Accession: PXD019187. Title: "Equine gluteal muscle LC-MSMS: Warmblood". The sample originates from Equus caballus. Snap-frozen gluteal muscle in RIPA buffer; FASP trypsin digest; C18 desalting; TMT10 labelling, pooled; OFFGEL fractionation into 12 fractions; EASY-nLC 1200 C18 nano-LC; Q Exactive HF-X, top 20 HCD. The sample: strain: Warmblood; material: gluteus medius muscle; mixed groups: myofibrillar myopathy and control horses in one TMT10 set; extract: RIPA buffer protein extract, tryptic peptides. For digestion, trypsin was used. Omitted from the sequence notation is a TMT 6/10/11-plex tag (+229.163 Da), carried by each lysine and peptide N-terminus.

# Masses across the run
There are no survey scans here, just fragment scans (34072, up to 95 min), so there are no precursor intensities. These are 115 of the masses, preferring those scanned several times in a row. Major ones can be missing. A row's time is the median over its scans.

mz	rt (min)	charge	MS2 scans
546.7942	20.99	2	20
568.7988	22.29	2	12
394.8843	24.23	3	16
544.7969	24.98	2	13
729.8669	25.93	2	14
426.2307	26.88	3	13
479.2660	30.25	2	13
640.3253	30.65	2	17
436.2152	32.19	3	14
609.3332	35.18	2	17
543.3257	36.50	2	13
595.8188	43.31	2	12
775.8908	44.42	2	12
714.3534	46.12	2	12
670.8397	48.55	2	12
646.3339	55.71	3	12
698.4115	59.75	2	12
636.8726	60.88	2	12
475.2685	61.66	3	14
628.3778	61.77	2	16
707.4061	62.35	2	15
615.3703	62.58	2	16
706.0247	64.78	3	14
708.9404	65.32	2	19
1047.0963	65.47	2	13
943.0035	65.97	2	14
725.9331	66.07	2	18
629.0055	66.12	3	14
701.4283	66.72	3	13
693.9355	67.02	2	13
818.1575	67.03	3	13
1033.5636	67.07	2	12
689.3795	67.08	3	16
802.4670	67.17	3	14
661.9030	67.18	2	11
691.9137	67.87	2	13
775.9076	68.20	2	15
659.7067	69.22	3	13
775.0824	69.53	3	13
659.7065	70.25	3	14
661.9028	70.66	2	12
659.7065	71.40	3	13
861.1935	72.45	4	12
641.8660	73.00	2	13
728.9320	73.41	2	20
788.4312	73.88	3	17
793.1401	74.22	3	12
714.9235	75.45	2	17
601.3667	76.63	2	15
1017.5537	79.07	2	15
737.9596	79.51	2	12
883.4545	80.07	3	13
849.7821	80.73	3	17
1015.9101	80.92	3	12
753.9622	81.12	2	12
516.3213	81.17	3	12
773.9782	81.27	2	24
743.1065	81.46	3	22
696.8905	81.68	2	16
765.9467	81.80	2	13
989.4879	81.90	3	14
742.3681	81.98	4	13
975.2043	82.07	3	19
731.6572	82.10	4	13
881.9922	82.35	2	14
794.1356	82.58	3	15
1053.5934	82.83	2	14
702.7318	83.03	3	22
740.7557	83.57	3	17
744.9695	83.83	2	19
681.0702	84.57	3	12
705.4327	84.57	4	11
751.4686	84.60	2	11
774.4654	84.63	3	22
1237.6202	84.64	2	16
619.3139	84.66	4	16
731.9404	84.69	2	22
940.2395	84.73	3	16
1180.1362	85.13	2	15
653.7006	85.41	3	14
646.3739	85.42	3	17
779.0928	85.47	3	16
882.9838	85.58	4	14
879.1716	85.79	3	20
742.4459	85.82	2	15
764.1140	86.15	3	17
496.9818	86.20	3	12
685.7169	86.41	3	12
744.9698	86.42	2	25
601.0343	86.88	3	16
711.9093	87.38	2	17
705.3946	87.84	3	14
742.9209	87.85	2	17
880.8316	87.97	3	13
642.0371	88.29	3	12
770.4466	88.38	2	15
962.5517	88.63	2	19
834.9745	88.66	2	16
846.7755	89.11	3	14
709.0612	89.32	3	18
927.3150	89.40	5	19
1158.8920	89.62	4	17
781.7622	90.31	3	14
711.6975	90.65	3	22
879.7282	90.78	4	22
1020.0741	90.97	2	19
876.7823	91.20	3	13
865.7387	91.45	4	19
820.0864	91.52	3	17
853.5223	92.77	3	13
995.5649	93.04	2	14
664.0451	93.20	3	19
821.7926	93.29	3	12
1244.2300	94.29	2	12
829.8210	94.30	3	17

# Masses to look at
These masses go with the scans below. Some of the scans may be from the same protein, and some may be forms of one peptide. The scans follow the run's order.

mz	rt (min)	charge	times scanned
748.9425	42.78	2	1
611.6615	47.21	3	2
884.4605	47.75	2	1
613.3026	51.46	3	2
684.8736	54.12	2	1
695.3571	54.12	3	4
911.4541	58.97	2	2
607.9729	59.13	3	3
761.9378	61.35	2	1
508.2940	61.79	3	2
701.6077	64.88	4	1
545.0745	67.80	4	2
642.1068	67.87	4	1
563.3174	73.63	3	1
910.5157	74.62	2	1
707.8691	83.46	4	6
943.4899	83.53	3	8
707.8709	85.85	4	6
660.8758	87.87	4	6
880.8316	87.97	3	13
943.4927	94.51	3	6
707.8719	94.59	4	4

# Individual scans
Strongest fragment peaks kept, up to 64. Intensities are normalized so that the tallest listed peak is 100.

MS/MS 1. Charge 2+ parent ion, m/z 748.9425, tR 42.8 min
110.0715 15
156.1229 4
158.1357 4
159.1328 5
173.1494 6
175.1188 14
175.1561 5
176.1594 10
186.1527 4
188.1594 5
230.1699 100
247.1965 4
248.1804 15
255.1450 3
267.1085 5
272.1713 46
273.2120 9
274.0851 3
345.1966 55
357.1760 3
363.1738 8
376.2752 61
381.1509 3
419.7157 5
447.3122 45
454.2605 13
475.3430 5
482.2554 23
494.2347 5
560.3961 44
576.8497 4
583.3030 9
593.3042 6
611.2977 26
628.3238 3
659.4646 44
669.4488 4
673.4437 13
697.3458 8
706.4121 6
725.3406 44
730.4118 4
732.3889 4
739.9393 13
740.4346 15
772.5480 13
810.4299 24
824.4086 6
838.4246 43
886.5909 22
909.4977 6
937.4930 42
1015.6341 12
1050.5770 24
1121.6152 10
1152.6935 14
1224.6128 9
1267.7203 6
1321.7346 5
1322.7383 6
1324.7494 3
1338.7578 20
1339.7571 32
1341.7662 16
Interpretation: DHENIVIAK (prob. 0.99)
Protein: Protein disulfide-isomerase (P4HB, A0A9L0RNA6)
Matched peaks:
- 110.0715: imm(H)
- 230.1699: intact tag
- 267.1085: int(HE)
- 345.1966: b(1)
- 357.1760: int(ENI)
- 363.1738: b(4)++
- 376.2752: y(1)
- 381.1509: int(HEN)
- 419.7157: b(5)++
- 447.3122: y(2)
- 454.2605: a(2)
- 482.2554: b(2)
- 494.2347: int(HENI)
- 560.3961: y(3)
- 576.8497: y(8)++
- 583.3030: a(3)
- 611.2977: b(3)
- 659.4646: y(4)
- 697.3458: a(4)
- 725.3406: b(4)
- 739.9393: precursor-H2O++
- 740.4346: precursor-NH3++
- 772.5480: y(5)
- 810.4299: a(5)
- 838.4246: b(5)
- 886.5909: y(6)
- 909.4977: a(6)
- 937.4930: b(6)
- 1015.6341: y(7)
- 1050.5770: b(7)
- 1121.6152: b(8)
- 1152.6935: y(8)

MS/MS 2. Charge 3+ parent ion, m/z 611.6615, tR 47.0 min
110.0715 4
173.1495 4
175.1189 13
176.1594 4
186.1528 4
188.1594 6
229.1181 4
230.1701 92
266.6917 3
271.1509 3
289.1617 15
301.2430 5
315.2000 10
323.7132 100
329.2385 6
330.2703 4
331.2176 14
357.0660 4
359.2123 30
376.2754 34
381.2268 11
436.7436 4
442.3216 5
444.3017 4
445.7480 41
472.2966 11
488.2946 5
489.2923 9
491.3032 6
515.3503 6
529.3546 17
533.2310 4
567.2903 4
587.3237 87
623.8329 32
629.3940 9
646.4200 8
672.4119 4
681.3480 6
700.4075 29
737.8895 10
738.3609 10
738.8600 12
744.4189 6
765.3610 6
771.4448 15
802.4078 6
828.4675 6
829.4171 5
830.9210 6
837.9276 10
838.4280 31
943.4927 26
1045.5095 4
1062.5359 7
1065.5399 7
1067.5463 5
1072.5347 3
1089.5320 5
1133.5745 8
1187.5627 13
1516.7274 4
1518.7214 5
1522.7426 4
Interpretation: ELDIAGDEDNRK (prob. 0.99)
Protein: SH3 domain binding glutamate rich protein (SH3BGR, F6QSD2)
Matched peaks:
- 229.1181: int(LD)
- 230.1701: intact tag
- 266.6917: y(2)++
- 271.1509: int(NR)
- 315.2000: y(3)-NH3++
- 323.7132: y(3)++
- 331.2176: a(1)
- 359.2123: b(1)
- 376.2754: y(1)
- 381.2268: y(4)++
- 436.7436: y(5)-H2O++
- 444.3017: a(2)
- 445.7480: y(5)++
- 472.2966: b(2)
- 515.3503: y(2)-NH3
- 567.2903: y(8)++
- 587.3237: b(3)
- 623.8329: y(9)++
- 629.3940: y(3)-NH3
- 646.4200: y(3)
- 672.4119: a(4)
- 681.3480: y(10)++
- 700.4075: b(4)
- 737.8895: y(11)++
- 744.4189: y(4)-NH3
- 771.4448: b(5)
- 828.4675: b(6)
- 943.4927: b(7)
- 1045.5095: y(7)-NH3
- 1062.5359: y(7)
- 1072.5347: b(8)
- 1133.5745: y(8)
- 1187.5627: b(9)

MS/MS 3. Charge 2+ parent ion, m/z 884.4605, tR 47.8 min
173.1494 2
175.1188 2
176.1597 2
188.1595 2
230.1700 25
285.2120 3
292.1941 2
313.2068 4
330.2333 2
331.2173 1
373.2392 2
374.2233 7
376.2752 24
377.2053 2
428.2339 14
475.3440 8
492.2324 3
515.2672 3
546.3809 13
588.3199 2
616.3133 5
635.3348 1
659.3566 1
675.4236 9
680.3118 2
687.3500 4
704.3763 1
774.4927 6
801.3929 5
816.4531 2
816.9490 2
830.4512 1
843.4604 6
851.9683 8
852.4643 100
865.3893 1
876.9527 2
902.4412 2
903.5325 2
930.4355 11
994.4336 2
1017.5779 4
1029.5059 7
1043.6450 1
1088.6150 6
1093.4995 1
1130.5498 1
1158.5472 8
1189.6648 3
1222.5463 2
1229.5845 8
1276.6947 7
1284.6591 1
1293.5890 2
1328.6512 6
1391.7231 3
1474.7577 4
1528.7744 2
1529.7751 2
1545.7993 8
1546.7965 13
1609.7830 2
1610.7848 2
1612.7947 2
Interpretation: M[+15.9949]DSTANEVEAVK (prob. 0.99)
Protein: Protein disulfide-isomerase (P4HB, A0A9L0RNA6)
Matched peaks:
- 230.1700: intact tag
- 376.2752: y(1)
- 377.2053: b(1)
- 428.2339: b(2)-CH4SO
- 475.3440: y(2)
- 492.2324: b(2)
- 515.2672: b(3)-CH4SO
- 546.3809: y(3)
- 616.3133: b(4)-CH4SO
- 675.4236: y(4)
- 680.3118: b(4)
- 687.3500: b(5)-CH4SO
- 774.4927: y(5)
- 801.3929: b(6)-CH4SO
- 852.4643: precursor-CH4SO++
- 865.3893: b(6)
- 903.5325: y(6)
- 930.4355: b(7)-CH4SO
- 994.4336: b(7)
- 1017.5779: y(7)
- 1029.5059: b(8)-CH4SO
- 1088.6150: y(8)
- 1093.4995: b(8)
- 1158.5472: b(9)-CH4SO
- 1189.6648: y(9)
- 1222.5463: b(9)
- 1229.5845: b(10)-CH4SO
- 1276.6947: y(10)
- 1293.5890: b(10)
- 1328.6512: b(11)-CH4SO
- 1391.7231: y(11)

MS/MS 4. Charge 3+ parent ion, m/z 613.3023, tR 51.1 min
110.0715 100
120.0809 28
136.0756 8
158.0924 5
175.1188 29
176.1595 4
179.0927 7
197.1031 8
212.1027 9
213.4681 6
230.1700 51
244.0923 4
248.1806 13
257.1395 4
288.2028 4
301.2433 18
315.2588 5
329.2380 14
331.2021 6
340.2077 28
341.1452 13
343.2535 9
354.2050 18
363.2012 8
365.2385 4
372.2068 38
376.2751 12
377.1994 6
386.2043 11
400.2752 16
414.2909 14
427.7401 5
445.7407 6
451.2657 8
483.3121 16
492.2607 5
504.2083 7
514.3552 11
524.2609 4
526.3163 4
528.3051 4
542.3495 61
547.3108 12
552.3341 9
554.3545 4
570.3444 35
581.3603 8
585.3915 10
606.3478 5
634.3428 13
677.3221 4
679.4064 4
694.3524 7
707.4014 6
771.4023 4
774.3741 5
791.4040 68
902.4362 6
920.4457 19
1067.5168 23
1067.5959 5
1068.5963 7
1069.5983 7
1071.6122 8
Interpretation: VAM[+15.9949]SHFEPNEYIR (prob. 0.99)
Protein: Aconitate hydratase, mitochondrial (ACO2, A0A9L0RDF4)
Matched peaks:
- 110.0715: imm(H)
- 120.0809: imm(F)
- 136.0756: imm(Y)
- 158.0924: y(1)-NH3
- 175.1188: y(1)
- 212.1027: int(PN)
- 230.1700: intact tag
- 244.0923: int(NE)
- 288.2028: y(2)
- 301.2433: a(1)
- 329.2380: b(1)
- 341.1452: int(EPN)
- 377.1994: b(5)-H2O++
- 386.2043: b(5)++
- 400.2752: b(2)
- 451.2657: y(3)
- 483.3121: b(3)-CH4SO
- 504.2083: int(PNEY)
- 524.2609: b(7)++
- 547.3108: b(3)
- 570.3444: b(4)-CH4SO
- 606.3478: a(4)
- 634.3428: b(4)
- 677.3221: y(5)-NH3
- 694.3524: y(5)
- 707.4014: b(5)-CH4SO
- 771.4023: b(5)
- 774.3741: y(6)-NH3
- 791.4040: y(6)
- 902.4362: y(7)-H2O
- 920.4457: y(7)
- 1067.5168: y(8)

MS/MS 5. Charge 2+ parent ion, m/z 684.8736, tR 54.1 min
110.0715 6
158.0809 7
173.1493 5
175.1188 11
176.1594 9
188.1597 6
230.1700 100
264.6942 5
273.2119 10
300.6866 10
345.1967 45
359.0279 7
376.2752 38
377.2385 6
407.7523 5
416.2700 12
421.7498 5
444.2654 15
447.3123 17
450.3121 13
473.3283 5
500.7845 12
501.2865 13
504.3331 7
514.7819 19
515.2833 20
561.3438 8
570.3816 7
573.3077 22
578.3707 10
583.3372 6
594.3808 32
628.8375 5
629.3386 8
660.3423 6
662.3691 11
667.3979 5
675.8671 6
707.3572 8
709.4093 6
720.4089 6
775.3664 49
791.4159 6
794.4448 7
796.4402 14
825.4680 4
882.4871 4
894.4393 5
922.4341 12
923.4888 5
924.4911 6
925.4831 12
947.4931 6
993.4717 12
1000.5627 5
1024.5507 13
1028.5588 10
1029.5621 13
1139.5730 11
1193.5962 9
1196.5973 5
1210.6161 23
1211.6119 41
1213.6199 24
Interpretation: DVESDFAK (prob. 0.99)
Protein: Protein disulfide-isomerase (P4HB, A0A9L0RNA6)
Matched peaks:
- 230.1700: intact tag
- 345.1967: b(1)
- 376.2752: y(1)
- 416.2700: a(2)
- 444.2654: b(2)
- 447.3123: y(2)
- 573.3077: b(3)
- 594.3808: y(3)
- 660.3423: b(4)
- 675.8671: precursor-H2O++
- 709.4093: y(4)
- 775.3664: b(5)
- 796.4402: y(5)
- 894.4393: a(6)
- 922.4341: b(6)
- 925.4831: y(6)
- 993.4717: b(7)
- 1024.5507: y(7)

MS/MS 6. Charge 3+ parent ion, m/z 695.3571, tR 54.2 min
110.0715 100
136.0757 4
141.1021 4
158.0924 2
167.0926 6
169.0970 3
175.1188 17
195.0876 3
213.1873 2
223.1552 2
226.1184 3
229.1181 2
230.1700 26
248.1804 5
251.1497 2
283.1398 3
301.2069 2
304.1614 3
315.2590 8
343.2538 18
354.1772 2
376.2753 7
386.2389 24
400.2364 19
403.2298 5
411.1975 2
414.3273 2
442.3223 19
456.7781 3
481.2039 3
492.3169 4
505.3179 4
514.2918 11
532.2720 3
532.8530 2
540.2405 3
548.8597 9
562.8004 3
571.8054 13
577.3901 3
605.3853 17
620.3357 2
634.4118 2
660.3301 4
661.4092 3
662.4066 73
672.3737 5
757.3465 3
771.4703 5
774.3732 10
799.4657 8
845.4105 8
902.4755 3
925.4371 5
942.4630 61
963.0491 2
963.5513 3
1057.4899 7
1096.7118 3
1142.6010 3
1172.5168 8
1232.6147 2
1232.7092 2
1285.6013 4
Interpretation: IVYGHLDDPANQEVER (prob. 0.99)
Protein: Aconitate hydratase, mitochondrial (ACO2, A0A9L0RDF4)
Matched peaks:
- 110.0715: imm(H)
- 136.0757: imm(Y)
- 141.1021: int(PA-CO)
- 158.0924: y(1)-NH3
- 167.0926: int(GH-CO)
- 169.0970: int(PA)
- 175.1188: y(1)
- 195.0876: int(GH)
- 223.1552: int(HL-CO)
- 229.1181: int(LD)
- 230.1700: intact tag
- 251.1497: int(HL)
- 283.1398: int(PAN)
- 304.1614: y(2)
- 315.2590: a(1)
- 343.2538: b(1)
- 400.2364: b(5)++
- 403.2298: y(3)
- 411.1975: int(PANQ)
- 414.3273: a(2)
- 442.3223: b(2)
- 456.7781: b(6)++
- 481.2039: int(HLDD)
- 514.2918: b(7)++
- 532.2720: y(4)
- 540.2405: int(PANQE)
- 562.8004: b(8)-H2O++
- 571.8054: b(8)++
- 577.3901: a(3)
- 605.3853: b(3)
- 620.3357: b(9)++
- 634.4118: a(4)
- 660.3301: y(5)
- 662.4066: b(4)
- 757.3465: y(6)-NH3
- 771.4703: a(5)
- 774.3732: y(6)
- 799.4657: b(5)
- 845.4105: y(7)
- 925.4371: y(8)-NH3
- 942.4630: y(8)
- 1057.4899: y(9)
- 1142.6010: b(8)
- 1172.5168: y(10)
- 1285.6013: y(11)

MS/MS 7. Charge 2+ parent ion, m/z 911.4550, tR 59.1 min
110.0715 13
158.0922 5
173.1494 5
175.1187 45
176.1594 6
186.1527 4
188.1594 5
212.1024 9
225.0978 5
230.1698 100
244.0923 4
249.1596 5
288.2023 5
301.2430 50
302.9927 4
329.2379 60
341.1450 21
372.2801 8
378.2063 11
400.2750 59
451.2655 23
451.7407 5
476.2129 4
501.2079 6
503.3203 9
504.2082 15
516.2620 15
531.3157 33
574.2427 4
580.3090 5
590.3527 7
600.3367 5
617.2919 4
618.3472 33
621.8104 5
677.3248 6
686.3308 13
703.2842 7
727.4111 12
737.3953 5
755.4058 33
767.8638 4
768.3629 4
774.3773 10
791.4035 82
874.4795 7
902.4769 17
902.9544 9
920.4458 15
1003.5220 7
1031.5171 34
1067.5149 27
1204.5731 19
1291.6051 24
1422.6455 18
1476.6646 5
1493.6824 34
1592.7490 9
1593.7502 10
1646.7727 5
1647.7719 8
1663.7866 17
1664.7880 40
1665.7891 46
Relative to scan 4, the neutral mass is about 15.99 Da lighter. Recurring here: scan 4's b(1), b(2), y(1), y(2), y(3), y(6), y(7) and y(8). Shifted by that mass, divided by the ion's charge: scan 4's b(3) to 531.3157, b(4) to 618.3472, b(5) to 755.4058, b(7)++ to 516.2620.
Interpretation: VAMSHFEPNEYIR (prob. 0.99)
Protein: Aconitate hydratase, mitochondrial (ACO2, A0A9L0RDF4)
Matched peaks:
- 110.0715: imm(H)
- 158.0922: y(1)-NH3
- 175.1187: y(1)
- 212.1024: int(PN)
- 225.0978: int(SH)
- 230.1698: intact tag
- 244.0923: int(NE)
- 288.2023: y(2)
- 301.2430: a(1)
- 329.2379: b(1)
- 341.1450: int(EPN)
- 372.2801: a(2)
- 400.2750: b(2)
- 451.2655: y(3)
- 451.7407: b(6)++
- 501.2079: int(SHFE)
- 503.3203: a(3)
- 504.2082: int(PNEY)
- 516.2620: b(7)++
- 531.3157: b(3)
- 580.3090: y(4)
- 590.3527: a(4)
- 600.3367: b(4)-H2O
- 617.2919: int(PNEYI)
- 618.3472: b(4)
- 621.8104: b(9)++
- 677.3248: y(5)-NH3
- 686.3308: b(10)++
- 727.4111: a(5)
- 737.3953: b(5)-H2O
- 755.4058: b(5)
- 767.8638: b(11)++
- 768.3629: b(11)++ M+1
- 774.3773: y(6)-NH3
- 791.4035: y(6)
- 874.4795: a(6)
- 902.4769: b(6)
- 902.9544: precursor-NH3++
- 920.4458: y(7)
- 1003.5220: a(7)
- 1031.5171: b(7)
- 1067.5149: y(8)
- 1204.5731: y(9)
- 1291.6051: y(10)
- 1422.6455: y(11)
- 1476.6646: y(12)-NH3
- 1493.6824: y(12)

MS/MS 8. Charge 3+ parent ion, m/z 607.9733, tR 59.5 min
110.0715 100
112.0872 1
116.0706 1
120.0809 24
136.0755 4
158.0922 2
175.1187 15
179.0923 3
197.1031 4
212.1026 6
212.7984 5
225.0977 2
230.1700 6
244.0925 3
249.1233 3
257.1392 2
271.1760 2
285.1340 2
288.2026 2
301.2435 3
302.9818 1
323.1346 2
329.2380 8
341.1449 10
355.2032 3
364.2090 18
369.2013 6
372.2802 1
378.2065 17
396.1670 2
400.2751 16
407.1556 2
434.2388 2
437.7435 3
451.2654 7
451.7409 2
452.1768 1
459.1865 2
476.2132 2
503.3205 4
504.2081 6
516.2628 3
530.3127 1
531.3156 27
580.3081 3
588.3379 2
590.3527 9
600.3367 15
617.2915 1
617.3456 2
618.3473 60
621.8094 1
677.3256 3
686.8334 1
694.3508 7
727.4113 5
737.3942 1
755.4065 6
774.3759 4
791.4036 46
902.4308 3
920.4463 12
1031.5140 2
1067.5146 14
Same neutral mass as scan 7, at another charge and at about the same time. Shared peaks include scan 7's b(9)++, y(1), y(2), y(3), y(4), y(6), y(7) and y(8).
Interpretation: VAMSHFEPNEYIR (prob. 0.99)
Protein: Aconitate hydratase, mitochondrial (ACO2, A0A9L0RDF4)
Matched peaks:
- 110.0715: imm(H)
- 112.0872: imm(R-NH3)
- 120.0809: imm(F)
- 136.0755: imm(Y)
- 158.0922: y(1)-NH3
- 175.1187: y(1)
- 197.1031: int(SH-CO)
- 212.1026: int(PN)
- 225.0977: int(SH)
- 230.1700: intact tag
- 244.0925: int(NE)
- 257.1392: int(HF-CO)
- 271.1760: y(2)-NH3
- 285.1340: int(HF)
- 288.2026: y(2)
- 301.2435: a(1)
- 323.1346: int(EPN-H2O)
- 329.2380: b(1)
- 341.1449: int(EPN)
- 369.2013: b(5)-H2O++
- 372.2802: a(2)
- 378.2065: b(5)++
- 400.2751: b(2)
- 407.1556: int(NEY)
- 434.2388: y(3)-NH3
- 451.2654: y(3)
- 451.7409: b(6)++
- 503.3205: a(3)
- 504.2081: int(PNEY)
- 516.2628: b(7)++
- 531.3156: b(3)
- 580.3081: y(4)
- 590.3527: a(4)
- 600.3367: b(4)-H2O
- 617.2915: int(PNEYI)
- 618.3473: b(4)
- 621.8094: b(9)++
- 677.3256: y(5)-NH3
- 694.3508: y(5)
- 727.4113: a(5)
- 737.3942: b(5)-H2O
- 755.4065: b(5)
- 774.3759: y(6)-NH3
- 791.4036: y(6)
- 902.4308: y(7)-H2O
- 920.4463: y(7)
- 1031.5140: b(7)
- 1067.5146: y(8)

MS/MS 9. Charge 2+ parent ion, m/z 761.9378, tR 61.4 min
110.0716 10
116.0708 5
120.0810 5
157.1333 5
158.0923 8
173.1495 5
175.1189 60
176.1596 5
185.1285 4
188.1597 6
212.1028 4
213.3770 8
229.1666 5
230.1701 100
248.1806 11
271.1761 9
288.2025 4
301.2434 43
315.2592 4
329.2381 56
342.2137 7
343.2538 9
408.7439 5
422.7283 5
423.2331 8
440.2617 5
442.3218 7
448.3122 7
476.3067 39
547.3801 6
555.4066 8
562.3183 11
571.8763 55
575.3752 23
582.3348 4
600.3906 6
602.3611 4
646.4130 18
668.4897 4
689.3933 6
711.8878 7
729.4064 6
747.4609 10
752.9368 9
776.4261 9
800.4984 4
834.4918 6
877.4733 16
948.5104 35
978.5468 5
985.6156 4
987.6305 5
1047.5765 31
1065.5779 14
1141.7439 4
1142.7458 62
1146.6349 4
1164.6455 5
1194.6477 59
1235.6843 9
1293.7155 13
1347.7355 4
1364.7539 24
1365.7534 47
Interpretation: VFVATSSGSVAIR (prob. 0.99)
Protein: SH3 domain binding glutamate rich protein (SH3BGR, F6QSD2)
Matched peaks:
- 120.0810: imm(F)
- 157.1333: int(AI-CO)
- 158.0923: y(1)-NH3
- 175.1189: y(1)
- 185.1285: int(AI)
- 230.1701: intact tag
- 271.1761: y(2)-NH3
- 288.2025: y(2)
- 301.2434: a(1)
- 329.2381: b(1)
- 342.2137: y(3)-NH3
- 448.3122: a(2)
- 476.3067: b(2)
- 547.3801: a(3)
- 575.3752: b(3)
- 602.3611: y(6)
- 646.4130: b(4)
- 689.3933: y(7)
- 747.4609: b(5)
- 752.9368: precursor-H2O++
- 776.4261: y(8)
- 834.4918: b(6)
- 877.4733: y(9)
- 948.5104: y(10)
- 978.5468: b(8)
- 1047.5765: y(11)
- 1065.5779: b(9)
- 1146.6349: b(10)-H2O
- 1164.6455: b(10)
- 1194.6477: y(12)
- 1235.6843: b(11)

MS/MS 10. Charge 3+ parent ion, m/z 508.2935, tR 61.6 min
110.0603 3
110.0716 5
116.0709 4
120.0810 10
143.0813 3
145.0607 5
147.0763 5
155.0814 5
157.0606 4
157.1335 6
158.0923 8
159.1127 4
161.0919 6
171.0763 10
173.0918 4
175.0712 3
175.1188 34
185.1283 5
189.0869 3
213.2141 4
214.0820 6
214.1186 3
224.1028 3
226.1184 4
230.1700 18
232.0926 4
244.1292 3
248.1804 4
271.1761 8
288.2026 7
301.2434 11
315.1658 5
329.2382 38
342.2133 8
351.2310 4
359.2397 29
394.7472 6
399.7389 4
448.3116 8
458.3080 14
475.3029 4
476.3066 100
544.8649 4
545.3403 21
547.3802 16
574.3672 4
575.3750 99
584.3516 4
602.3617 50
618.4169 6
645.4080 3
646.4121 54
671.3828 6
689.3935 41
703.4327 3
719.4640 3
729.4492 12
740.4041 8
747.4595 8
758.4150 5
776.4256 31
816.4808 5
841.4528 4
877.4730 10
The same neutral mass as scan 9, in a different charge state and at about the same time. Shared peaks include that scan's b(4), b(5), y(1), y(2), y(6), y(7), y(8) and y(9).
Interpretation: VFVATSSGSVAIR (prob. 0.99)
Protein: SH3 domain binding glutamate rich protein (SH3BGR, F6QSD2)
Matched peaks:
- 120.0810: imm(F)
- 145.0607: int(SG)
- 147.0763: int(SS-CO)
- 155.0814: int(AT-H2O)
- 157.0606: int(SS-H2O)
- 157.1335: int(AI-CO)
- 158.0923: y(1)-NH3
- 161.0919: int(TS-CO)
- 171.0763: int(TS-H2O)
- 173.0918: int(AT)
- 175.0712: int(SS)
- 175.1188: y(1)
- 185.1283: int(AI)
- 189.0869: int(TS)
- 214.0820: int(SSG-H2O)
- 226.1184: int(GSV-H2O)
- 230.1700: intact tag
- 232.0926: int(SSG)
- 244.1292: int(GSV)
- 271.1761: y(2)-NH3
- 288.2026: y(2)
- 301.2434: a(1)
- 315.1658: int(GSVA)
- 329.2382: b(1)
- 342.2133: y(3)-NH3
- 359.2397: y(3)
- 448.3116: a(2)
- 458.3080: y(4)
- 476.3066: b(2)
- 545.3403: y(5)
- 547.3802: a(3)
- 575.3750: b(3)
- 584.3516: y(6)-H2O
- 602.3617: y(6)
- 618.4169: a(4)
- 646.4121: b(4)
- 671.3828: y(7)-H2O
- 689.3935: y(7)
- 719.4640: a(5)
- 729.4492: b(5)-H2O
- 747.4595: b(5)
- 758.4150: y(8)-H2O
- 776.4256: y(8)
- 816.4808: b(6)-H2O
- 877.4730: y(9)

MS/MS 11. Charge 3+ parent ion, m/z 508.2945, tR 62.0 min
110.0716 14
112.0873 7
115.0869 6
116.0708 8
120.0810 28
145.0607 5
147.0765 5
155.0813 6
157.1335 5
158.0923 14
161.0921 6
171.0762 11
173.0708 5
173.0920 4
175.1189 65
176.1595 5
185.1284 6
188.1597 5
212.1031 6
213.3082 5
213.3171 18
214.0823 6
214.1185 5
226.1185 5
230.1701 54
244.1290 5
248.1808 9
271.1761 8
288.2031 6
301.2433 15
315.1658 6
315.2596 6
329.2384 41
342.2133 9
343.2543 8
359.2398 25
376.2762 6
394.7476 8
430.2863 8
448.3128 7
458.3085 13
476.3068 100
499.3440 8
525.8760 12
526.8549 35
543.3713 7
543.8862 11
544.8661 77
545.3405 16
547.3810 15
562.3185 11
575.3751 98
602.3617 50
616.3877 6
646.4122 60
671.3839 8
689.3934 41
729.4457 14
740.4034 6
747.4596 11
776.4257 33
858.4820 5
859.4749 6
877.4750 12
Same neutral mass as scan 9, in a different charge state. The peaks in common include scan 9's b(4), b(5), y(1), y(2), y(6), y(7), y(8) and y(9).
Interpretation: VFVATSSGSVAIR (prob. 0.99)
Protein: SH3 domain binding glutamate rich protein (SH3BGR, F6QSD2)
Matched peaks:
- 112.0873: imm(R-NH3)
- 120.0810: imm(F)
- 145.0607: int(SG)
- 155.0813: int(AT-H2O)
- 157.1335: int(AI-CO)
- 158.0923: y(1)-NH3
- 173.0920: int(AT)
- 175.1189: y(1)
- 185.1284: int(AI)
- 226.1185: int(GSV-H2O)
- 230.1701: intact tag
- 244.1290: int(GSV)
- 271.1761: y(2)-NH3
- 288.2031: y(2)
- 301.2433: a(1)
- 315.1658: int(GSVA)
- 329.2384: b(1)
- 342.2133: y(3)-NH3
- 359.2398: y(3)
- 448.3128: a(2)
- 458.3085: y(4)
- 476.3068: b(2)
- 545.3405: y(5)
- 547.3810: a(3)
- 575.3751: b(3)
- 602.3617: y(6)
- 646.4122: b(4)
- 671.3839: y(7)-H2O
- 689.3934: y(7)
- 729.4457: b(5)-H2O
- 747.4596: b(5)
- 776.4257: y(8)
- 877.4750: y(9)

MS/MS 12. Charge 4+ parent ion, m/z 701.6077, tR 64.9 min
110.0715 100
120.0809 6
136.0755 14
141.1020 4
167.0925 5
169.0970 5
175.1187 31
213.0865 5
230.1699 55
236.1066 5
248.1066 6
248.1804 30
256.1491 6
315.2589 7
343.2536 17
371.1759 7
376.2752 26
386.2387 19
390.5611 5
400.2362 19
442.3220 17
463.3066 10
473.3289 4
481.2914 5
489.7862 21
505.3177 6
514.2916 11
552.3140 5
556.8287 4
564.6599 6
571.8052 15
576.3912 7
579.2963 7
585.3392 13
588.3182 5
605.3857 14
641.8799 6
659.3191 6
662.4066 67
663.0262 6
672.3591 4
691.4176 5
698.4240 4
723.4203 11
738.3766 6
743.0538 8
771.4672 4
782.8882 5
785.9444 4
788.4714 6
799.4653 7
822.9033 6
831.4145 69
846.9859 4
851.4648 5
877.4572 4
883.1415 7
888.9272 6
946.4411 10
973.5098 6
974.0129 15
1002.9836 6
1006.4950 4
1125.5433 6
Relative to scan 6, the neutral mass is about 719.35 Da heavier. The peaks in common include scan 6's b(2), b(3), b(4), b(5), b(5)++, b(7)++, b(8)++ and y(1).
Interpretation: IVYGHLDDPANQEVERGETYLR (prob. 0.99)
Protein: Aconitate hydratase, mitochondrial (ACO2, A0A9L0RDF4)
Matched peaks:
- 110.0715: imm(H)
- 136.0755: imm(Y)
- 141.1020: int(PA-CO)
- 169.0970: int(PA)
- 175.1187: y(1)
- 213.0865: int(DP)
- 230.1699: intact tag
- 315.2589: a(1)
- 343.2536: b(1)
- 400.2362: b(5)++
- 442.3220: b(2)
- 514.2916: b(7)++
- 552.3140: y(4)
- 571.8052: b(8)++
- 605.3857: b(3)
- 662.4066: b(4)
- 738.3766: y(6)
- 771.4672: a(5)
- 782.8882: y(13)++
- 799.4653: b(5)
- 822.9033: y(14)-NH3++
- 831.4145: y(14)++
- 877.4572: y(7)-NH3
- 888.9272: y(15)++
- 946.4411: y(16)++
- 1002.9836: y(17)++
- 1006.4950: y(8)-NH3

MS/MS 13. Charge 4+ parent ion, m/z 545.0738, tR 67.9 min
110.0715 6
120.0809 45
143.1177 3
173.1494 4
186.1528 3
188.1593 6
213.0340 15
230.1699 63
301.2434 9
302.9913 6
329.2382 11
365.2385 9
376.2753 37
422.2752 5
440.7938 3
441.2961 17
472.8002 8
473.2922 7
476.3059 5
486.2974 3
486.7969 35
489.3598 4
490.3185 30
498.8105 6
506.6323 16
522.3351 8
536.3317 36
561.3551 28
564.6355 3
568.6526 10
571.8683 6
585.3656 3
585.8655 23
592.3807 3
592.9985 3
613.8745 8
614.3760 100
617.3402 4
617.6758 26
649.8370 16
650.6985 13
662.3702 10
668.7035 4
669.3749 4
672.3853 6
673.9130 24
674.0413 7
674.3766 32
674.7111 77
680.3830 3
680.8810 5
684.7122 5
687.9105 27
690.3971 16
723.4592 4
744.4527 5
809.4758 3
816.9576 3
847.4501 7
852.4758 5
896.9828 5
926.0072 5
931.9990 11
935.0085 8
Interpretation: KQQEVVGFLEANK (prob. 0.99)
Protein: SH3 domain binding glutamate rich protein (SH3BGR, F6QSD2)
Matched peaks:
- 120.0809: imm(F)
- 230.1699: intact tag
- 376.2753: y(1)
- 422.2752: b(3)++
- 473.2922: y(2)-NH3
- 486.7969: b(4)++
- 490.3185: y(2)
- 536.3317: b(5)++
- 561.3551: y(3)
- 585.8655: b(6)++
- 614.3760: b(7)++
- 672.3853: y(4)-H2O
- 687.9105: b(8)++
- 690.3971: y(4)
- 744.4527: b(9)++

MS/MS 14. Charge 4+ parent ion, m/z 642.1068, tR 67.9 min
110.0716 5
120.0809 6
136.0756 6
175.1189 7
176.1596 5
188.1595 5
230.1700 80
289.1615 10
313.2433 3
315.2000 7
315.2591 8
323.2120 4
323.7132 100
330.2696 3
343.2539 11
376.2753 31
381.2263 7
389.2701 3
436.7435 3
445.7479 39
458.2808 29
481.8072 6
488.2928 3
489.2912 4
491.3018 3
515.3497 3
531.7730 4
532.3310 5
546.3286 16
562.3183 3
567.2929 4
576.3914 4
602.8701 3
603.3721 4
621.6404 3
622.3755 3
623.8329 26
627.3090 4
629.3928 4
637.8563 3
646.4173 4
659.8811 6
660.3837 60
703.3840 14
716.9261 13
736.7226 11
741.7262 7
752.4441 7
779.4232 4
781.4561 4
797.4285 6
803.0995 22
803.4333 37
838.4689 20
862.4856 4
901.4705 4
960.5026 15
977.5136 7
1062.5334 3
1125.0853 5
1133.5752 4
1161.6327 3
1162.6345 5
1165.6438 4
Against scan 2, this peptide measures about 732.44 Da heavier. Recurring here: that scan's y(3), y(3)++, y(4)++, y(5)++, y(7), y(8), y(8)++ and y(9)++.
Interpretation: IDFKELDIAGDEDNRK (prob. 0.99)
Protein: SH3 domain binding glutamate rich protein (SH3BGR, F6QSD2)
Matched peaks:
- 120.0809: imm(F)
- 230.1700: intact tag
- 315.2000: y(3)-NH3++
- 315.2591: a(1)
- 323.7132: y(3)++
- 343.2539: b(1)
- 376.2753: y(1)
- 381.2263: y(4)++
- 436.7435: y(5)-H2O++
- 445.7479: y(5)++
- 458.2808: b(2)
- 481.8072: b(4)++
- 515.3497: y(2)-NH3
- 531.7730: y(7)++
- 546.3286: b(5)++
- 567.2929: y(8)++
- 602.8701: b(6)++
- 603.3721: b(6)++ M+1
- 623.8329: y(9)++
- 629.3928: y(3)-NH3
- 637.8563: precursor-NH3++++
- 646.4173: y(3)
- 660.3837: b(7)++
- 703.3840: y(14)+++
- 716.9261: b(8)++
- 741.7262: y(15)+++
- 752.4441: b(9)++
- 838.4689: b(11)++
- 960.5026: b(13)++
- 1062.5334: y(7)
- 1133.5752: y(8)

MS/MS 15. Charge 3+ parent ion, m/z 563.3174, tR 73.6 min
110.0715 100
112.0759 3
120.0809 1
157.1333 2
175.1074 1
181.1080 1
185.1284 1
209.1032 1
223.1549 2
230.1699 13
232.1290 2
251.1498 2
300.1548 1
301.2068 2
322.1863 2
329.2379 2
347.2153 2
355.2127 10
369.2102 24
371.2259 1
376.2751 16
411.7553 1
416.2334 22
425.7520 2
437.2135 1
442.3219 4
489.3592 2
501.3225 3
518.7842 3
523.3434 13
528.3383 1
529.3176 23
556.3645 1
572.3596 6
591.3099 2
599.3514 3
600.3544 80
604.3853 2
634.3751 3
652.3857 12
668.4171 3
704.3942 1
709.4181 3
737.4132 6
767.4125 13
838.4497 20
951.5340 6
Interpretation: ADIAHLADEFK (prob. 0.99)
Protein: Aconitate hydratase, mitochondrial (ACO2, A0A9L0RDF4)
Matched peaks:
- 110.0715: imm(H)
- 120.0809: imm(F)
- 157.1333: int(IA-CO)
- 181.1080: int(AH-CO)
- 185.1284: int(IA)
- 209.1032: int(AH)
- 223.1549: int(HL-CO)
- 230.1699: intact tag
- 251.1498: int(HL)
- 300.1548: int(DIA)
- 301.2068: b(1)
- 322.1863: int(IAH)
- 369.2102: b(5)++
- 376.2751: y(1)
- 416.2334: b(2)
- 425.7520: b(6)++
- 437.2135: int(DIAH)
- 501.3225: a(3)
- 518.7842: b(8)++
- 523.3434: y(2)
- 529.3176: b(3)
- 572.3596: a(4)
- 600.3544: b(4)
- 634.3751: y(3)-H2O
- 652.3857: y(3)
- 709.4181: a(5)
- 737.4132: b(5)
- 767.4125: y(4)
- 838.4497: y(5)
- 951.5340: y(6)

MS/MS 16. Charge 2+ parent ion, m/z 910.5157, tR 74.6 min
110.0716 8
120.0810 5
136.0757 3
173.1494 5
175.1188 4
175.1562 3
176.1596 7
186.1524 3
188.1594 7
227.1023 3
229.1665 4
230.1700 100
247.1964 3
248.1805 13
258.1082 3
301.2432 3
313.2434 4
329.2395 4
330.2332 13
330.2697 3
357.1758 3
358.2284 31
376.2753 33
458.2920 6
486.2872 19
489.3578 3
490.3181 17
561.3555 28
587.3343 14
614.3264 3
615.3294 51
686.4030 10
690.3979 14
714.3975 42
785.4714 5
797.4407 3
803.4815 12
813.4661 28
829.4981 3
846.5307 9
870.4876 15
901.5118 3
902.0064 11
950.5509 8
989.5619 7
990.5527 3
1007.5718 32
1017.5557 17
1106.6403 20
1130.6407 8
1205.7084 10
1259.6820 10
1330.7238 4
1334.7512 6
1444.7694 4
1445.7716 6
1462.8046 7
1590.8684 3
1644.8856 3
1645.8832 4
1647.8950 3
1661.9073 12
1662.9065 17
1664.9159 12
Compared with scan 13, this peptide measures about 357.25 Da lighter. Shared peaks include scan 13's y(1), y(2), y(3) and y(4).
Interpretation: QQEVVGFLEANK (prob. 0.99)
Protein: SH3 domain binding glutamate rich protein (SH3BGR, F6QSD2)
Matched peaks:
- 120.0810: imm(F)
- 230.1700: intact tag
- 258.1082: int(QE)
- 330.2332: a(1)
- 357.1758: int(QEV)
- 358.2284: b(1)
- 376.2753: y(1)
- 458.2920: a(2)
- 486.2872: b(2)
- 490.3181: y(2)
- 561.3555: y(3)
- 587.3343: a(3)
- 615.3294: b(3)
- 686.4030: a(4)
- 690.3979: y(4)
- 714.3975: b(4)
- 785.4714: y(5)-H2O
- 803.4815: y(5)
- 813.4661: b(5)
- 870.4876: b(6)
- 901.5118: precursor-H2O++
- 902.0064: precursor-NH3++
- 950.5509: y(6)
- 989.5619: y(7)-H2O
- 990.5527: y(7)-NH3
- 1007.5718: y(7)
- 1017.5557: b(7)
- 1106.6403: y(8)
- 1130.6407: b(8)
- 1205.7084: y(9)
- 1259.6820: b(9)
- 1330.7238: b(10)
- 1334.7512: y(10)
- 1444.7694: b(11)
- 1445.7716: y(11)-NH3
- 1462.8046: y(11)

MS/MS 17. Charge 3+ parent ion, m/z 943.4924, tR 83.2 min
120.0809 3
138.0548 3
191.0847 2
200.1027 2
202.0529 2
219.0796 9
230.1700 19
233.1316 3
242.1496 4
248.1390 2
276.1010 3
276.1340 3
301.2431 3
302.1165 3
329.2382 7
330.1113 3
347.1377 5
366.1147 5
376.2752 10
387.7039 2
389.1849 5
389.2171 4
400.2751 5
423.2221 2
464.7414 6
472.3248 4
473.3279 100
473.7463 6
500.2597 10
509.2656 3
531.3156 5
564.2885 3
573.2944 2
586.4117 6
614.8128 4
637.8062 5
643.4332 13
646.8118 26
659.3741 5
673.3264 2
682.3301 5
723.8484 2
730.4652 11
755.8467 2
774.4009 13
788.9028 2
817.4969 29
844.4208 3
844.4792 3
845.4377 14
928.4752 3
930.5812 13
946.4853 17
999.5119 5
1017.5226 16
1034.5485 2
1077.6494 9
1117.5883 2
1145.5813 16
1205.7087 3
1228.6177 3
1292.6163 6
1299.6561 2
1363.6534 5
Interpretation: VAMQDATAQM[+15.9949]AM[+15.9949]LQFISSGLPK (prob. 0.99)
Protein: Aconitate hydratase, mitochondrial (ACO2, A0A9L0RDF4)
Matched peaks:
- 120.0809: imm(F)
- 191.0847: int(M[+15.9949]A-CO)
- 200.1027: int(AQ)
- 219.0796: int(M[+15.9949]A)
- 230.1700: intact tag
- 242.1496: int(LQ)
- 248.1390: int(QF-CO)
- 276.1010: int(QM[+15.9949])
- 276.1340: int(QF)
- 301.2431: a(1)
- 329.2382: b(1)
- 347.1377: int(AQM[+15.9949])
- 366.1147: int(M[+15.9949]AM[+15.9949])
- 376.2752: y(1)
- 389.1849: int(M[+15.9949]LQ)
- 389.2171: int(LQF)
- 400.2751: b(2)
- 473.3279: y(2)
- 531.3156: b(3)
- 586.4117: y(3)
- 643.4332: y(4)
- 659.3741: b(4)
- 730.4652: y(5)
- 774.4009: b(5)
- 817.4969: y(6)
- 845.4377: b(6)
- 928.4752: b(7)-H2O
- 930.5812: y(7)
- 946.4853: b(7)
- 999.5119: b(8)-H2O
- 1017.5226: b(8)
- 1077.6494: y(8)
- 1117.5883: a(9)
- 1145.5813: b(9)
- 1205.7087: y(9)
- 1228.6177: b(10)-CH4SO
- 1292.6163: b(10)
- 1299.6561: b(11)-CH4SO
- 1363.6534: b(11)

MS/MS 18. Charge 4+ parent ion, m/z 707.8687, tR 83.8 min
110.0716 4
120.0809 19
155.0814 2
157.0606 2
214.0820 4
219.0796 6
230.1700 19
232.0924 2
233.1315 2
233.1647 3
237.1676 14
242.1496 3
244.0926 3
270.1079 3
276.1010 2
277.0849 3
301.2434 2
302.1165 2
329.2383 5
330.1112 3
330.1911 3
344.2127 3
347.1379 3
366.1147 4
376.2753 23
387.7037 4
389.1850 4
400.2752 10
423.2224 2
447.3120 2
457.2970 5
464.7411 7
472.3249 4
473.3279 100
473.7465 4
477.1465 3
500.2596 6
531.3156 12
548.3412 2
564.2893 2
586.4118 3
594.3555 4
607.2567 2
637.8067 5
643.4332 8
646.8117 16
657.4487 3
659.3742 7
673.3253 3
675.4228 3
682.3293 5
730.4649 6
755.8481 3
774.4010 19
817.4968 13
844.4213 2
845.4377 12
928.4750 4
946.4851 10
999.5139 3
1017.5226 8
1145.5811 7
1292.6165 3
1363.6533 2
The same neutral mass as scan 17, in a different charge state. The peaks in common include scan 17's b(10), b(11), y(1), y(2), y(3), y(4), y(5) and y(6).
Interpretation: VAMQDATAQM[+15.9949]AM[+15.9949]LQFISSGLPK (prob. 0.99)
Protein: Aconitate hydratase, mitochondrial (ACO2, A0A9L0RDF4)
Matched peaks:
- 120.0809: imm(F)
- 214.0820: int(SSG-H2O)
- 219.0796: int(M[+15.9949]A)
- 230.1700: intact tag
- 232.0924: int(SSG)
- 237.1676: y(2)++
- 242.1496: int(LQ)
- 244.0926: int(QD)
- 276.1010: int(QM[+15.9949])
- 301.2434: a(1)
- 329.2383: b(1)
- 347.1379: int(AQM[+15.9949])
- 366.1147: int(M[+15.9949]AM[+15.9949])
- 376.2753: y(1)
- 389.1850: int(M[+15.9949]LQ)
- 400.2752: b(2)
- 473.3279: y(2)
- 531.3156: b(3)
- 586.4118: y(3)
- 594.3555: y(9)-H2O++
- 643.4332: y(4)
- 659.3742: b(4)
- 730.4649: y(5)
- 774.4010: b(5)
- 817.4968: y(6)
- 845.4377: b(6)
- 928.4750: b(7)-H2O
- 946.4851: b(7)
- 999.5139: b(8)-H2O
- 1017.5226: b(8)
- 1145.5811: b(9)
- 1292.6165: b(10)
- 1363.6533: b(11)

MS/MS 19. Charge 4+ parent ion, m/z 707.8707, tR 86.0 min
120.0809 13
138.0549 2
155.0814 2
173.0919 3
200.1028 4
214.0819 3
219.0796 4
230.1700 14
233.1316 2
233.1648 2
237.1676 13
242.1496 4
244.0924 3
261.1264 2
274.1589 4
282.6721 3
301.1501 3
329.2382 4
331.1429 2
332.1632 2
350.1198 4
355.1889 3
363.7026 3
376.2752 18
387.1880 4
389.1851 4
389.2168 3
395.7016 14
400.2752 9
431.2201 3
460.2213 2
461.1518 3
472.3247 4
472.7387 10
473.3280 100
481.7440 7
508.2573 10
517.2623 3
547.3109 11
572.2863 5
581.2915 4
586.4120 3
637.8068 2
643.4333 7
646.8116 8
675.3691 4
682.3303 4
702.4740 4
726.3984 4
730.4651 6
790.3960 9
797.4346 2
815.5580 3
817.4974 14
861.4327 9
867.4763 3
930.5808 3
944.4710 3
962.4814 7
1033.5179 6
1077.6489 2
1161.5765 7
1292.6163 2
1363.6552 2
Same neutral mass as scan 17, in a different charge state, but 3 min later. A modification may sit on another residue here, which would move the fragments between the two sites. Recurring here: scan 17's y(1), y(2), y(3), y(4), y(5), y(6), y(7) and y(8).
Interpretation: VAM[+15.9949]QDATAQMAM[+15.9949]LQFISSGLPK (prob. 0.99)
Protein: Aconitate hydratase, mitochondrial (ACO2, A0A9L0RDF4)
Matched peaks:
- 120.0809: imm(F)
- 155.0814: int(AT-H2O)
- 173.0919: int(AT)
- 200.1028: int(AQ)
- 219.0796: int(AM[+15.9949])
- 230.1700: intact tag
- 233.1316: int(M[+15.9949]L-CO)
- 237.1676: y(2)++
- 242.1496: int(LQ)
- 244.0924: int(QD)
- 261.1264: int(M[+15.9949]L)
- 301.1501: int(TAQ)
- 329.2382: b(1)
- 331.1429: int(AQM)
- 332.1632: int(AM[+15.9949]L)
- 350.1198: int(MAM[+15.9949])
- 376.2752: y(1)
- 389.1851: int(M[+15.9949]LQ)
- 389.2168: int(LQF)
- 400.2752: b(2)
- 460.2213: int(AM[+15.9949]LQ)
- 473.3280: y(2)
- 547.3109: b(3)
- 586.4120: y(3)
- 643.4333: y(4)
- 675.3691: b(4)
- 726.3984: b(5)-CH4SO
- 730.4651: y(5)
- 790.3960: b(5)
- 797.4346: b(6)-CH4SO
- 817.4974: y(6)
- 861.4327: b(6)
- 930.5808: y(7)
- 944.4710: b(7)-H2O
- 962.4814: b(7)
- 1033.5179: b(8)
- 1077.6489: y(8)
- 1161.5765: b(9)
- 1292.6163: b(10)
- 1363.6552: b(11)

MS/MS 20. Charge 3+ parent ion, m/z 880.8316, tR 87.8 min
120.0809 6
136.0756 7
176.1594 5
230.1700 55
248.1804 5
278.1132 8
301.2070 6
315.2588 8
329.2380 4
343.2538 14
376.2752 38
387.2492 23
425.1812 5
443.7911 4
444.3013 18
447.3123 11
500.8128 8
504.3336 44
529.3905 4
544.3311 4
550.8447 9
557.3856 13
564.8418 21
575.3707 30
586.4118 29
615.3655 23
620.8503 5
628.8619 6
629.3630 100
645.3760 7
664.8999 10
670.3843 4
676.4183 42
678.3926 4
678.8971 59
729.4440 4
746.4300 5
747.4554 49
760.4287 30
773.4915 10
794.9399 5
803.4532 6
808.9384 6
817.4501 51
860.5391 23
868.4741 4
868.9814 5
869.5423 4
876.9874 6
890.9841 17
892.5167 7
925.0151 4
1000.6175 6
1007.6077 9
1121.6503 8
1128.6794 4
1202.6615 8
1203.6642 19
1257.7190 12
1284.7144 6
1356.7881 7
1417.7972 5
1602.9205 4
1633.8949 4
Interpretation: AKDINQEVYNFLATAGAK (prob. 0.99)
Protein: Aconitate hydratase, mitochondrial (ACO2, A0A9L0RDF4)
Matched peaks:
- 120.0809: imm(F)
- 136.0756: imm(Y)
- 230.1700: intact tag
- 278.1132: int(YN)
- 301.2070: b(1)
- 376.2752: y(1)
- 387.2492: b(3)++
- 425.1812: int(YNF)
- 443.7911: b(4)++
- 447.3123: y(2)
- 500.8128: b(5)++
- 504.3336: y(3)
- 564.8418: b(6)++
- 575.3707: y(4)
- 620.8503: b(7)-NH3++
- 629.3630: b(7)++
- 670.3843: b(8)-NH3++
- 676.4183: y(5)
- 678.8971: b(8)++
- 729.4440: y(6)-H2O
- 747.4554: y(6)
- 760.4287: b(9)++
- 773.4915: b(3)
- 808.9384: b(10)-NH3++
- 817.4501: b(10)++
- 860.5391: y(7)
- 869.5423: b(4)-NH3
- 890.9841: b(11)++
- 1000.6175: b(5)
- 1007.6077: y(8)
- 1121.6503: y(9)
- 1128.6794: b(6)
- 1257.7190: b(7)
- 1284.7144: y(10)
- 1356.7881: b(8)
- 1633.8949: b(10)

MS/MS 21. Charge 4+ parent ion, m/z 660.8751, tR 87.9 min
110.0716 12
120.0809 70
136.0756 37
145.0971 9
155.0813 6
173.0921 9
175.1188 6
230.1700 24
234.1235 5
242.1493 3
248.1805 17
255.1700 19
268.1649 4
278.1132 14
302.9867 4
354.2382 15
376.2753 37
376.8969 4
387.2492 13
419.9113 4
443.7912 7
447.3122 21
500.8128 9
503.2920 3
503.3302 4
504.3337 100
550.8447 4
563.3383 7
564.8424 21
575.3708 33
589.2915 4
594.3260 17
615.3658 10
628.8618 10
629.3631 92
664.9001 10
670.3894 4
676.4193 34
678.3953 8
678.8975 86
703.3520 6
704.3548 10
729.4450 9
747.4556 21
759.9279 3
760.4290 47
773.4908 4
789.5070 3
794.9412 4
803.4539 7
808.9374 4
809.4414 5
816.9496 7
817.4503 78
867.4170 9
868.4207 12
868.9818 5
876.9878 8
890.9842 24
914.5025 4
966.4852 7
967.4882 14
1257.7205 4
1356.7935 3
Same neutral mass as scan 20, at another charge and at about the same time. Shared peaks include scan 20's b(10)++, b(11)++, y(1), y(2), y(3), y(4), y(5) and y(6).
Interpretation: AKDINQEVYNFLATAGAK (prob. 0.99)
Protein: Aconitate hydratase, mitochondrial (ACO2, A0A9L0RDF4)
Matched peaks:
- 120.0809: imm(F)
- 136.0756: imm(Y)
- 145.0971: int(AT-CO)
- 155.0813: int(AT-H2O)
- 173.0921: int(AT)
- 230.1700: intact tag
- 278.1132: int(YN)
- 376.2753: y(1)
- 387.2492: b(3)++
- 443.7912: b(4)++
- 447.3122: y(2)
- 500.8128: b(5)++
- 504.3337: y(3)
- 564.8424: b(6)++
- 575.3708: y(4)
- 629.3631: b(7)++
- 670.3894: b(8)-NH3++
- 676.4193: y(5)
- 678.8975: b(8)++
- 729.4450: y(6)-H2O
- 747.4556: y(6)
- 760.4290: b(9)++
- 773.4908: b(3)
- 808.9374: b(10)-NH3++
- 809.4414: b(10)-NH3++ M+1
- 817.4503: b(10)++
- 890.9842: b(11)++
- 1257.7205: b(7)
- 1356.7935: b(8)

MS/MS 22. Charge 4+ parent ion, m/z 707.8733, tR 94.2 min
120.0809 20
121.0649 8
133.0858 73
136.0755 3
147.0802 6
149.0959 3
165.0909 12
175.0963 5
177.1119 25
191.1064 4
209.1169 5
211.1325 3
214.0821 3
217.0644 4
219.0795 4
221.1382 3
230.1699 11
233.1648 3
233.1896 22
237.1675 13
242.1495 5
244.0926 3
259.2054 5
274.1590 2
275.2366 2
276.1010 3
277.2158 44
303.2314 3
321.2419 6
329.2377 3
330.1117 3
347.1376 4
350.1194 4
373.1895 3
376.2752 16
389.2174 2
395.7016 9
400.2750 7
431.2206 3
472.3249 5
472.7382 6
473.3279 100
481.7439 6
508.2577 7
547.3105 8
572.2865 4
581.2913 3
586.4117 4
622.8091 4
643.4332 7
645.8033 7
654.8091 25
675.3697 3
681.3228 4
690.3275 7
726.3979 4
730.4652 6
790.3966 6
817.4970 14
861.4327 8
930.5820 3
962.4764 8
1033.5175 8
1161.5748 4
Same neutral mass as scan 17, at another charge, but 11 min later. A modification may sit on another residue here, which would move the fragments between the two sites. The peaks in common include that scan's b(2), y(1), y(2), y(3), y(4), y(5), y(6) and y(7).
Interpretation: VAM[+15.9949]QDATAQM[+15.9949]AMLQFISSGLPK (prob. 0.98)
Protein: Aconitate hydratase, mitochondrial (ACO2, A0A9L0RDF4)
Matched peaks:
- 120.0809: imm(F)
- 230.1699: intact tag
- 237.1675: y(2)++
- 329.2377: b(1)
- 347.1376: int(AM[+15.9949]Q)
- 350.1194: int(M[+15.9949]AM)
- 373.1895: int(MLQ)
- 376.2752: y(1)
- 389.2174: int(LQF)
- 400.2750: b(2)
- 473.3279: y(2)
- 547.3105: b(3)
- 586.4117: y(3)
- 643.4332: y(4)
- 675.3697: b(4)
- 726.3979: b(5)-CH4SO
- 730.4652: y(5)
- 790.3966: b(5)
- 817.4970: y(6)
- 861.4327: b(6)
- 930.5820: y(7)
- 962.4764: b(7)
- 1033.5175: b(8)
- 1161.5748: b(9)

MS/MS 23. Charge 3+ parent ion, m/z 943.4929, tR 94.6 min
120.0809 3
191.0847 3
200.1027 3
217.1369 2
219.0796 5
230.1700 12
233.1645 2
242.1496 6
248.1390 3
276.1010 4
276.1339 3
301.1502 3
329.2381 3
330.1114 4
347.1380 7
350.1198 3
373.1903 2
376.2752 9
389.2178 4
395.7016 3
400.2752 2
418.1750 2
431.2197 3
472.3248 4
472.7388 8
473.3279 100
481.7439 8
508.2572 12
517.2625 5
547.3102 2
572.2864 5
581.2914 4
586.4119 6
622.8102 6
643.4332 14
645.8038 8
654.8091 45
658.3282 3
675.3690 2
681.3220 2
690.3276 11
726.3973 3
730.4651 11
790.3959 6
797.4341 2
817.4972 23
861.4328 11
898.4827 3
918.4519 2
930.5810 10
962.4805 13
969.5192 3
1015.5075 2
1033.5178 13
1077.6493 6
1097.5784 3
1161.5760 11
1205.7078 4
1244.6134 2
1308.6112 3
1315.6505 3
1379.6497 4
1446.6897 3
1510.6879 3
The same precursor as scan 17, but 11 min later. A modification may sit on another residue here, which would move the fragments between the two sites. The peaks in common include scan 17's y(2), y(3), y(4), y(5), y(6), y(7), y(8) and y(9).
Interpretation: VAM[+15.9949]QDATAQM[+15.9949]AMLQFISSGLPK (prob. 0.99)
Protein: Aconitate hydratase, mitochondrial (ACO2, A0A9L0RDF4)
Matched peaks:
- 120.0809: imm(F)
- 191.0847: int(AM[+15.9949]-CO)
- 200.1027: int(AQ)
- 219.0796: int(AM[+15.9949])
- 230.1700: intact tag
- 242.1496: int(LQ)
- 248.1390: int(QF-CO)
- 276.1010: int(M[+15.9949]Q)
- 276.1339: int(QF)
- 301.1502: int(TAQ)
- 329.2381: b(1)
- 347.1380: int(AM[+15.9949]Q)
- 350.1198: int(M[+15.9949]AM)
- 373.1903: int(MLQ)
- 376.2752: y(1)
- 389.2178: int(LQF)
- 400.2752: b(2)
- 418.1750: int(AQM[+15.9949]A)
- 473.3279: y(2)
- 547.3102: b(3)
- 586.4119: y(3)
- 643.4332: y(4)
- 675.3690: b(4)
- 726.3973: b(5)-CH4SO
- 730.4651: y(5)
- 790.3959: b(5)
- 797.4341: b(6)-CH4SO
- 817.4972: y(6)
- 861.4328: b(6)
- 898.4827: y(14)++
- 930.5810: y(7)
- 962.4805: b(7)
- 969.5192: b(8)-CH4SO
- 1015.5075: b(8)-H2O
- 1033.5178: b(8)
- 1077.6493: y(8)
- 1097.5784: b(9)-CH4SO
- 1161.5760: b(9)
- 1205.7078: y(9)
- 1244.6134: b(10)-CH4SO
- 1308.6112: b(10)
- 1315.6505: b(11)-CH4SO
- 1379.6497: b(11)
- 1446.6897: b(12)-CH4SO
- 1510.6879: b(12)

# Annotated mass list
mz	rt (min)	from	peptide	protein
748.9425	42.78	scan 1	DHENIVIAK	P4HB
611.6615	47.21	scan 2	ELDIAGDEDNRK	SH3BGR
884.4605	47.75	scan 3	M[+15.9949]DSTANEVEAVK	P4HB
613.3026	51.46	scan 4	VAM[+15.9949]SHFEPNEYIR	ACO2
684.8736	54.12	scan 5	DVESDFAK	P4HB
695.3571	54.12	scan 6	IVYGHLDDPANQEVER	ACO2
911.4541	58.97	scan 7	VAMSHFEPNEYIR	ACO2
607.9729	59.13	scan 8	VAMSHFEPNEYIR	ACO2
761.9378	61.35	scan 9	VFVATSSGSVAIR	SH3BGR
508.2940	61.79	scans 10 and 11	VFVATSSGSVAIR	SH3BGR
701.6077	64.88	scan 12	IVYGHLDDPANQEVERGETYLR	ACO2
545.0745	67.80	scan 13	KQQEVVGFLEANK	SH3BGR
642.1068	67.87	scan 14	IDFKELDIAGDEDNRK	SH3BGR
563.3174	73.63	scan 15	ADIAHLADEFK	ACO2
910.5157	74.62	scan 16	QQEVVGFLEANK	SH3BGR
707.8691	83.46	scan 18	VAMQDATAQM[+15.9949]AM[+15.9949]LQFISSGLPK	ACO2
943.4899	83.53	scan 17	VAMQDATAQM[+15.9949]AM[+15.9949]LQFISSGLPK	ACO2
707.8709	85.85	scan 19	VAM[+15.9949]QDATAQMAM[+15.9949]LQFISSGLPK	ACO2
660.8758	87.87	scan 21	AKDINQEVYNFLATAGAK	ACO2
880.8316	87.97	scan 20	AKDINQEVYNFLATAGAK	ACO2
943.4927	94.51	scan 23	VAM[+15.9949]QDATAQM[+15.9949]AMLQFISSGLPK	ACO2
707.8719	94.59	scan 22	VAM[+15.9949]QDATAQM[+15.9949]AMLQFISSGLPK	ACO2

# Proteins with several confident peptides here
- Scans 1, 3 and 5: 3 peptides of Protein disulfide-isomerase (P4HB, A0A9L0RNA6). These scans cover residues 197-204 and 450-470 of its 542 residues.
- Scans 2, 9, 10, 11, 13, 14 and 16: 5 peptides of SH3 domain binding glutamate rich protein (SH3BGR, F6QSD2). These scans cover residues 5-17 and 19-47 of its 230 residues.
- Scans 4, 6, 7, 8, 12, 15, 17, 18, 19, 20, 21, 22 and 23: 6 peptides of Aconitate hydratase, mitochondrial (ACO2, A0A9L0RDF4). These scans cover residues 63-75, 100-121, 127-148, 174-191 and 344-354 of its 812 residues.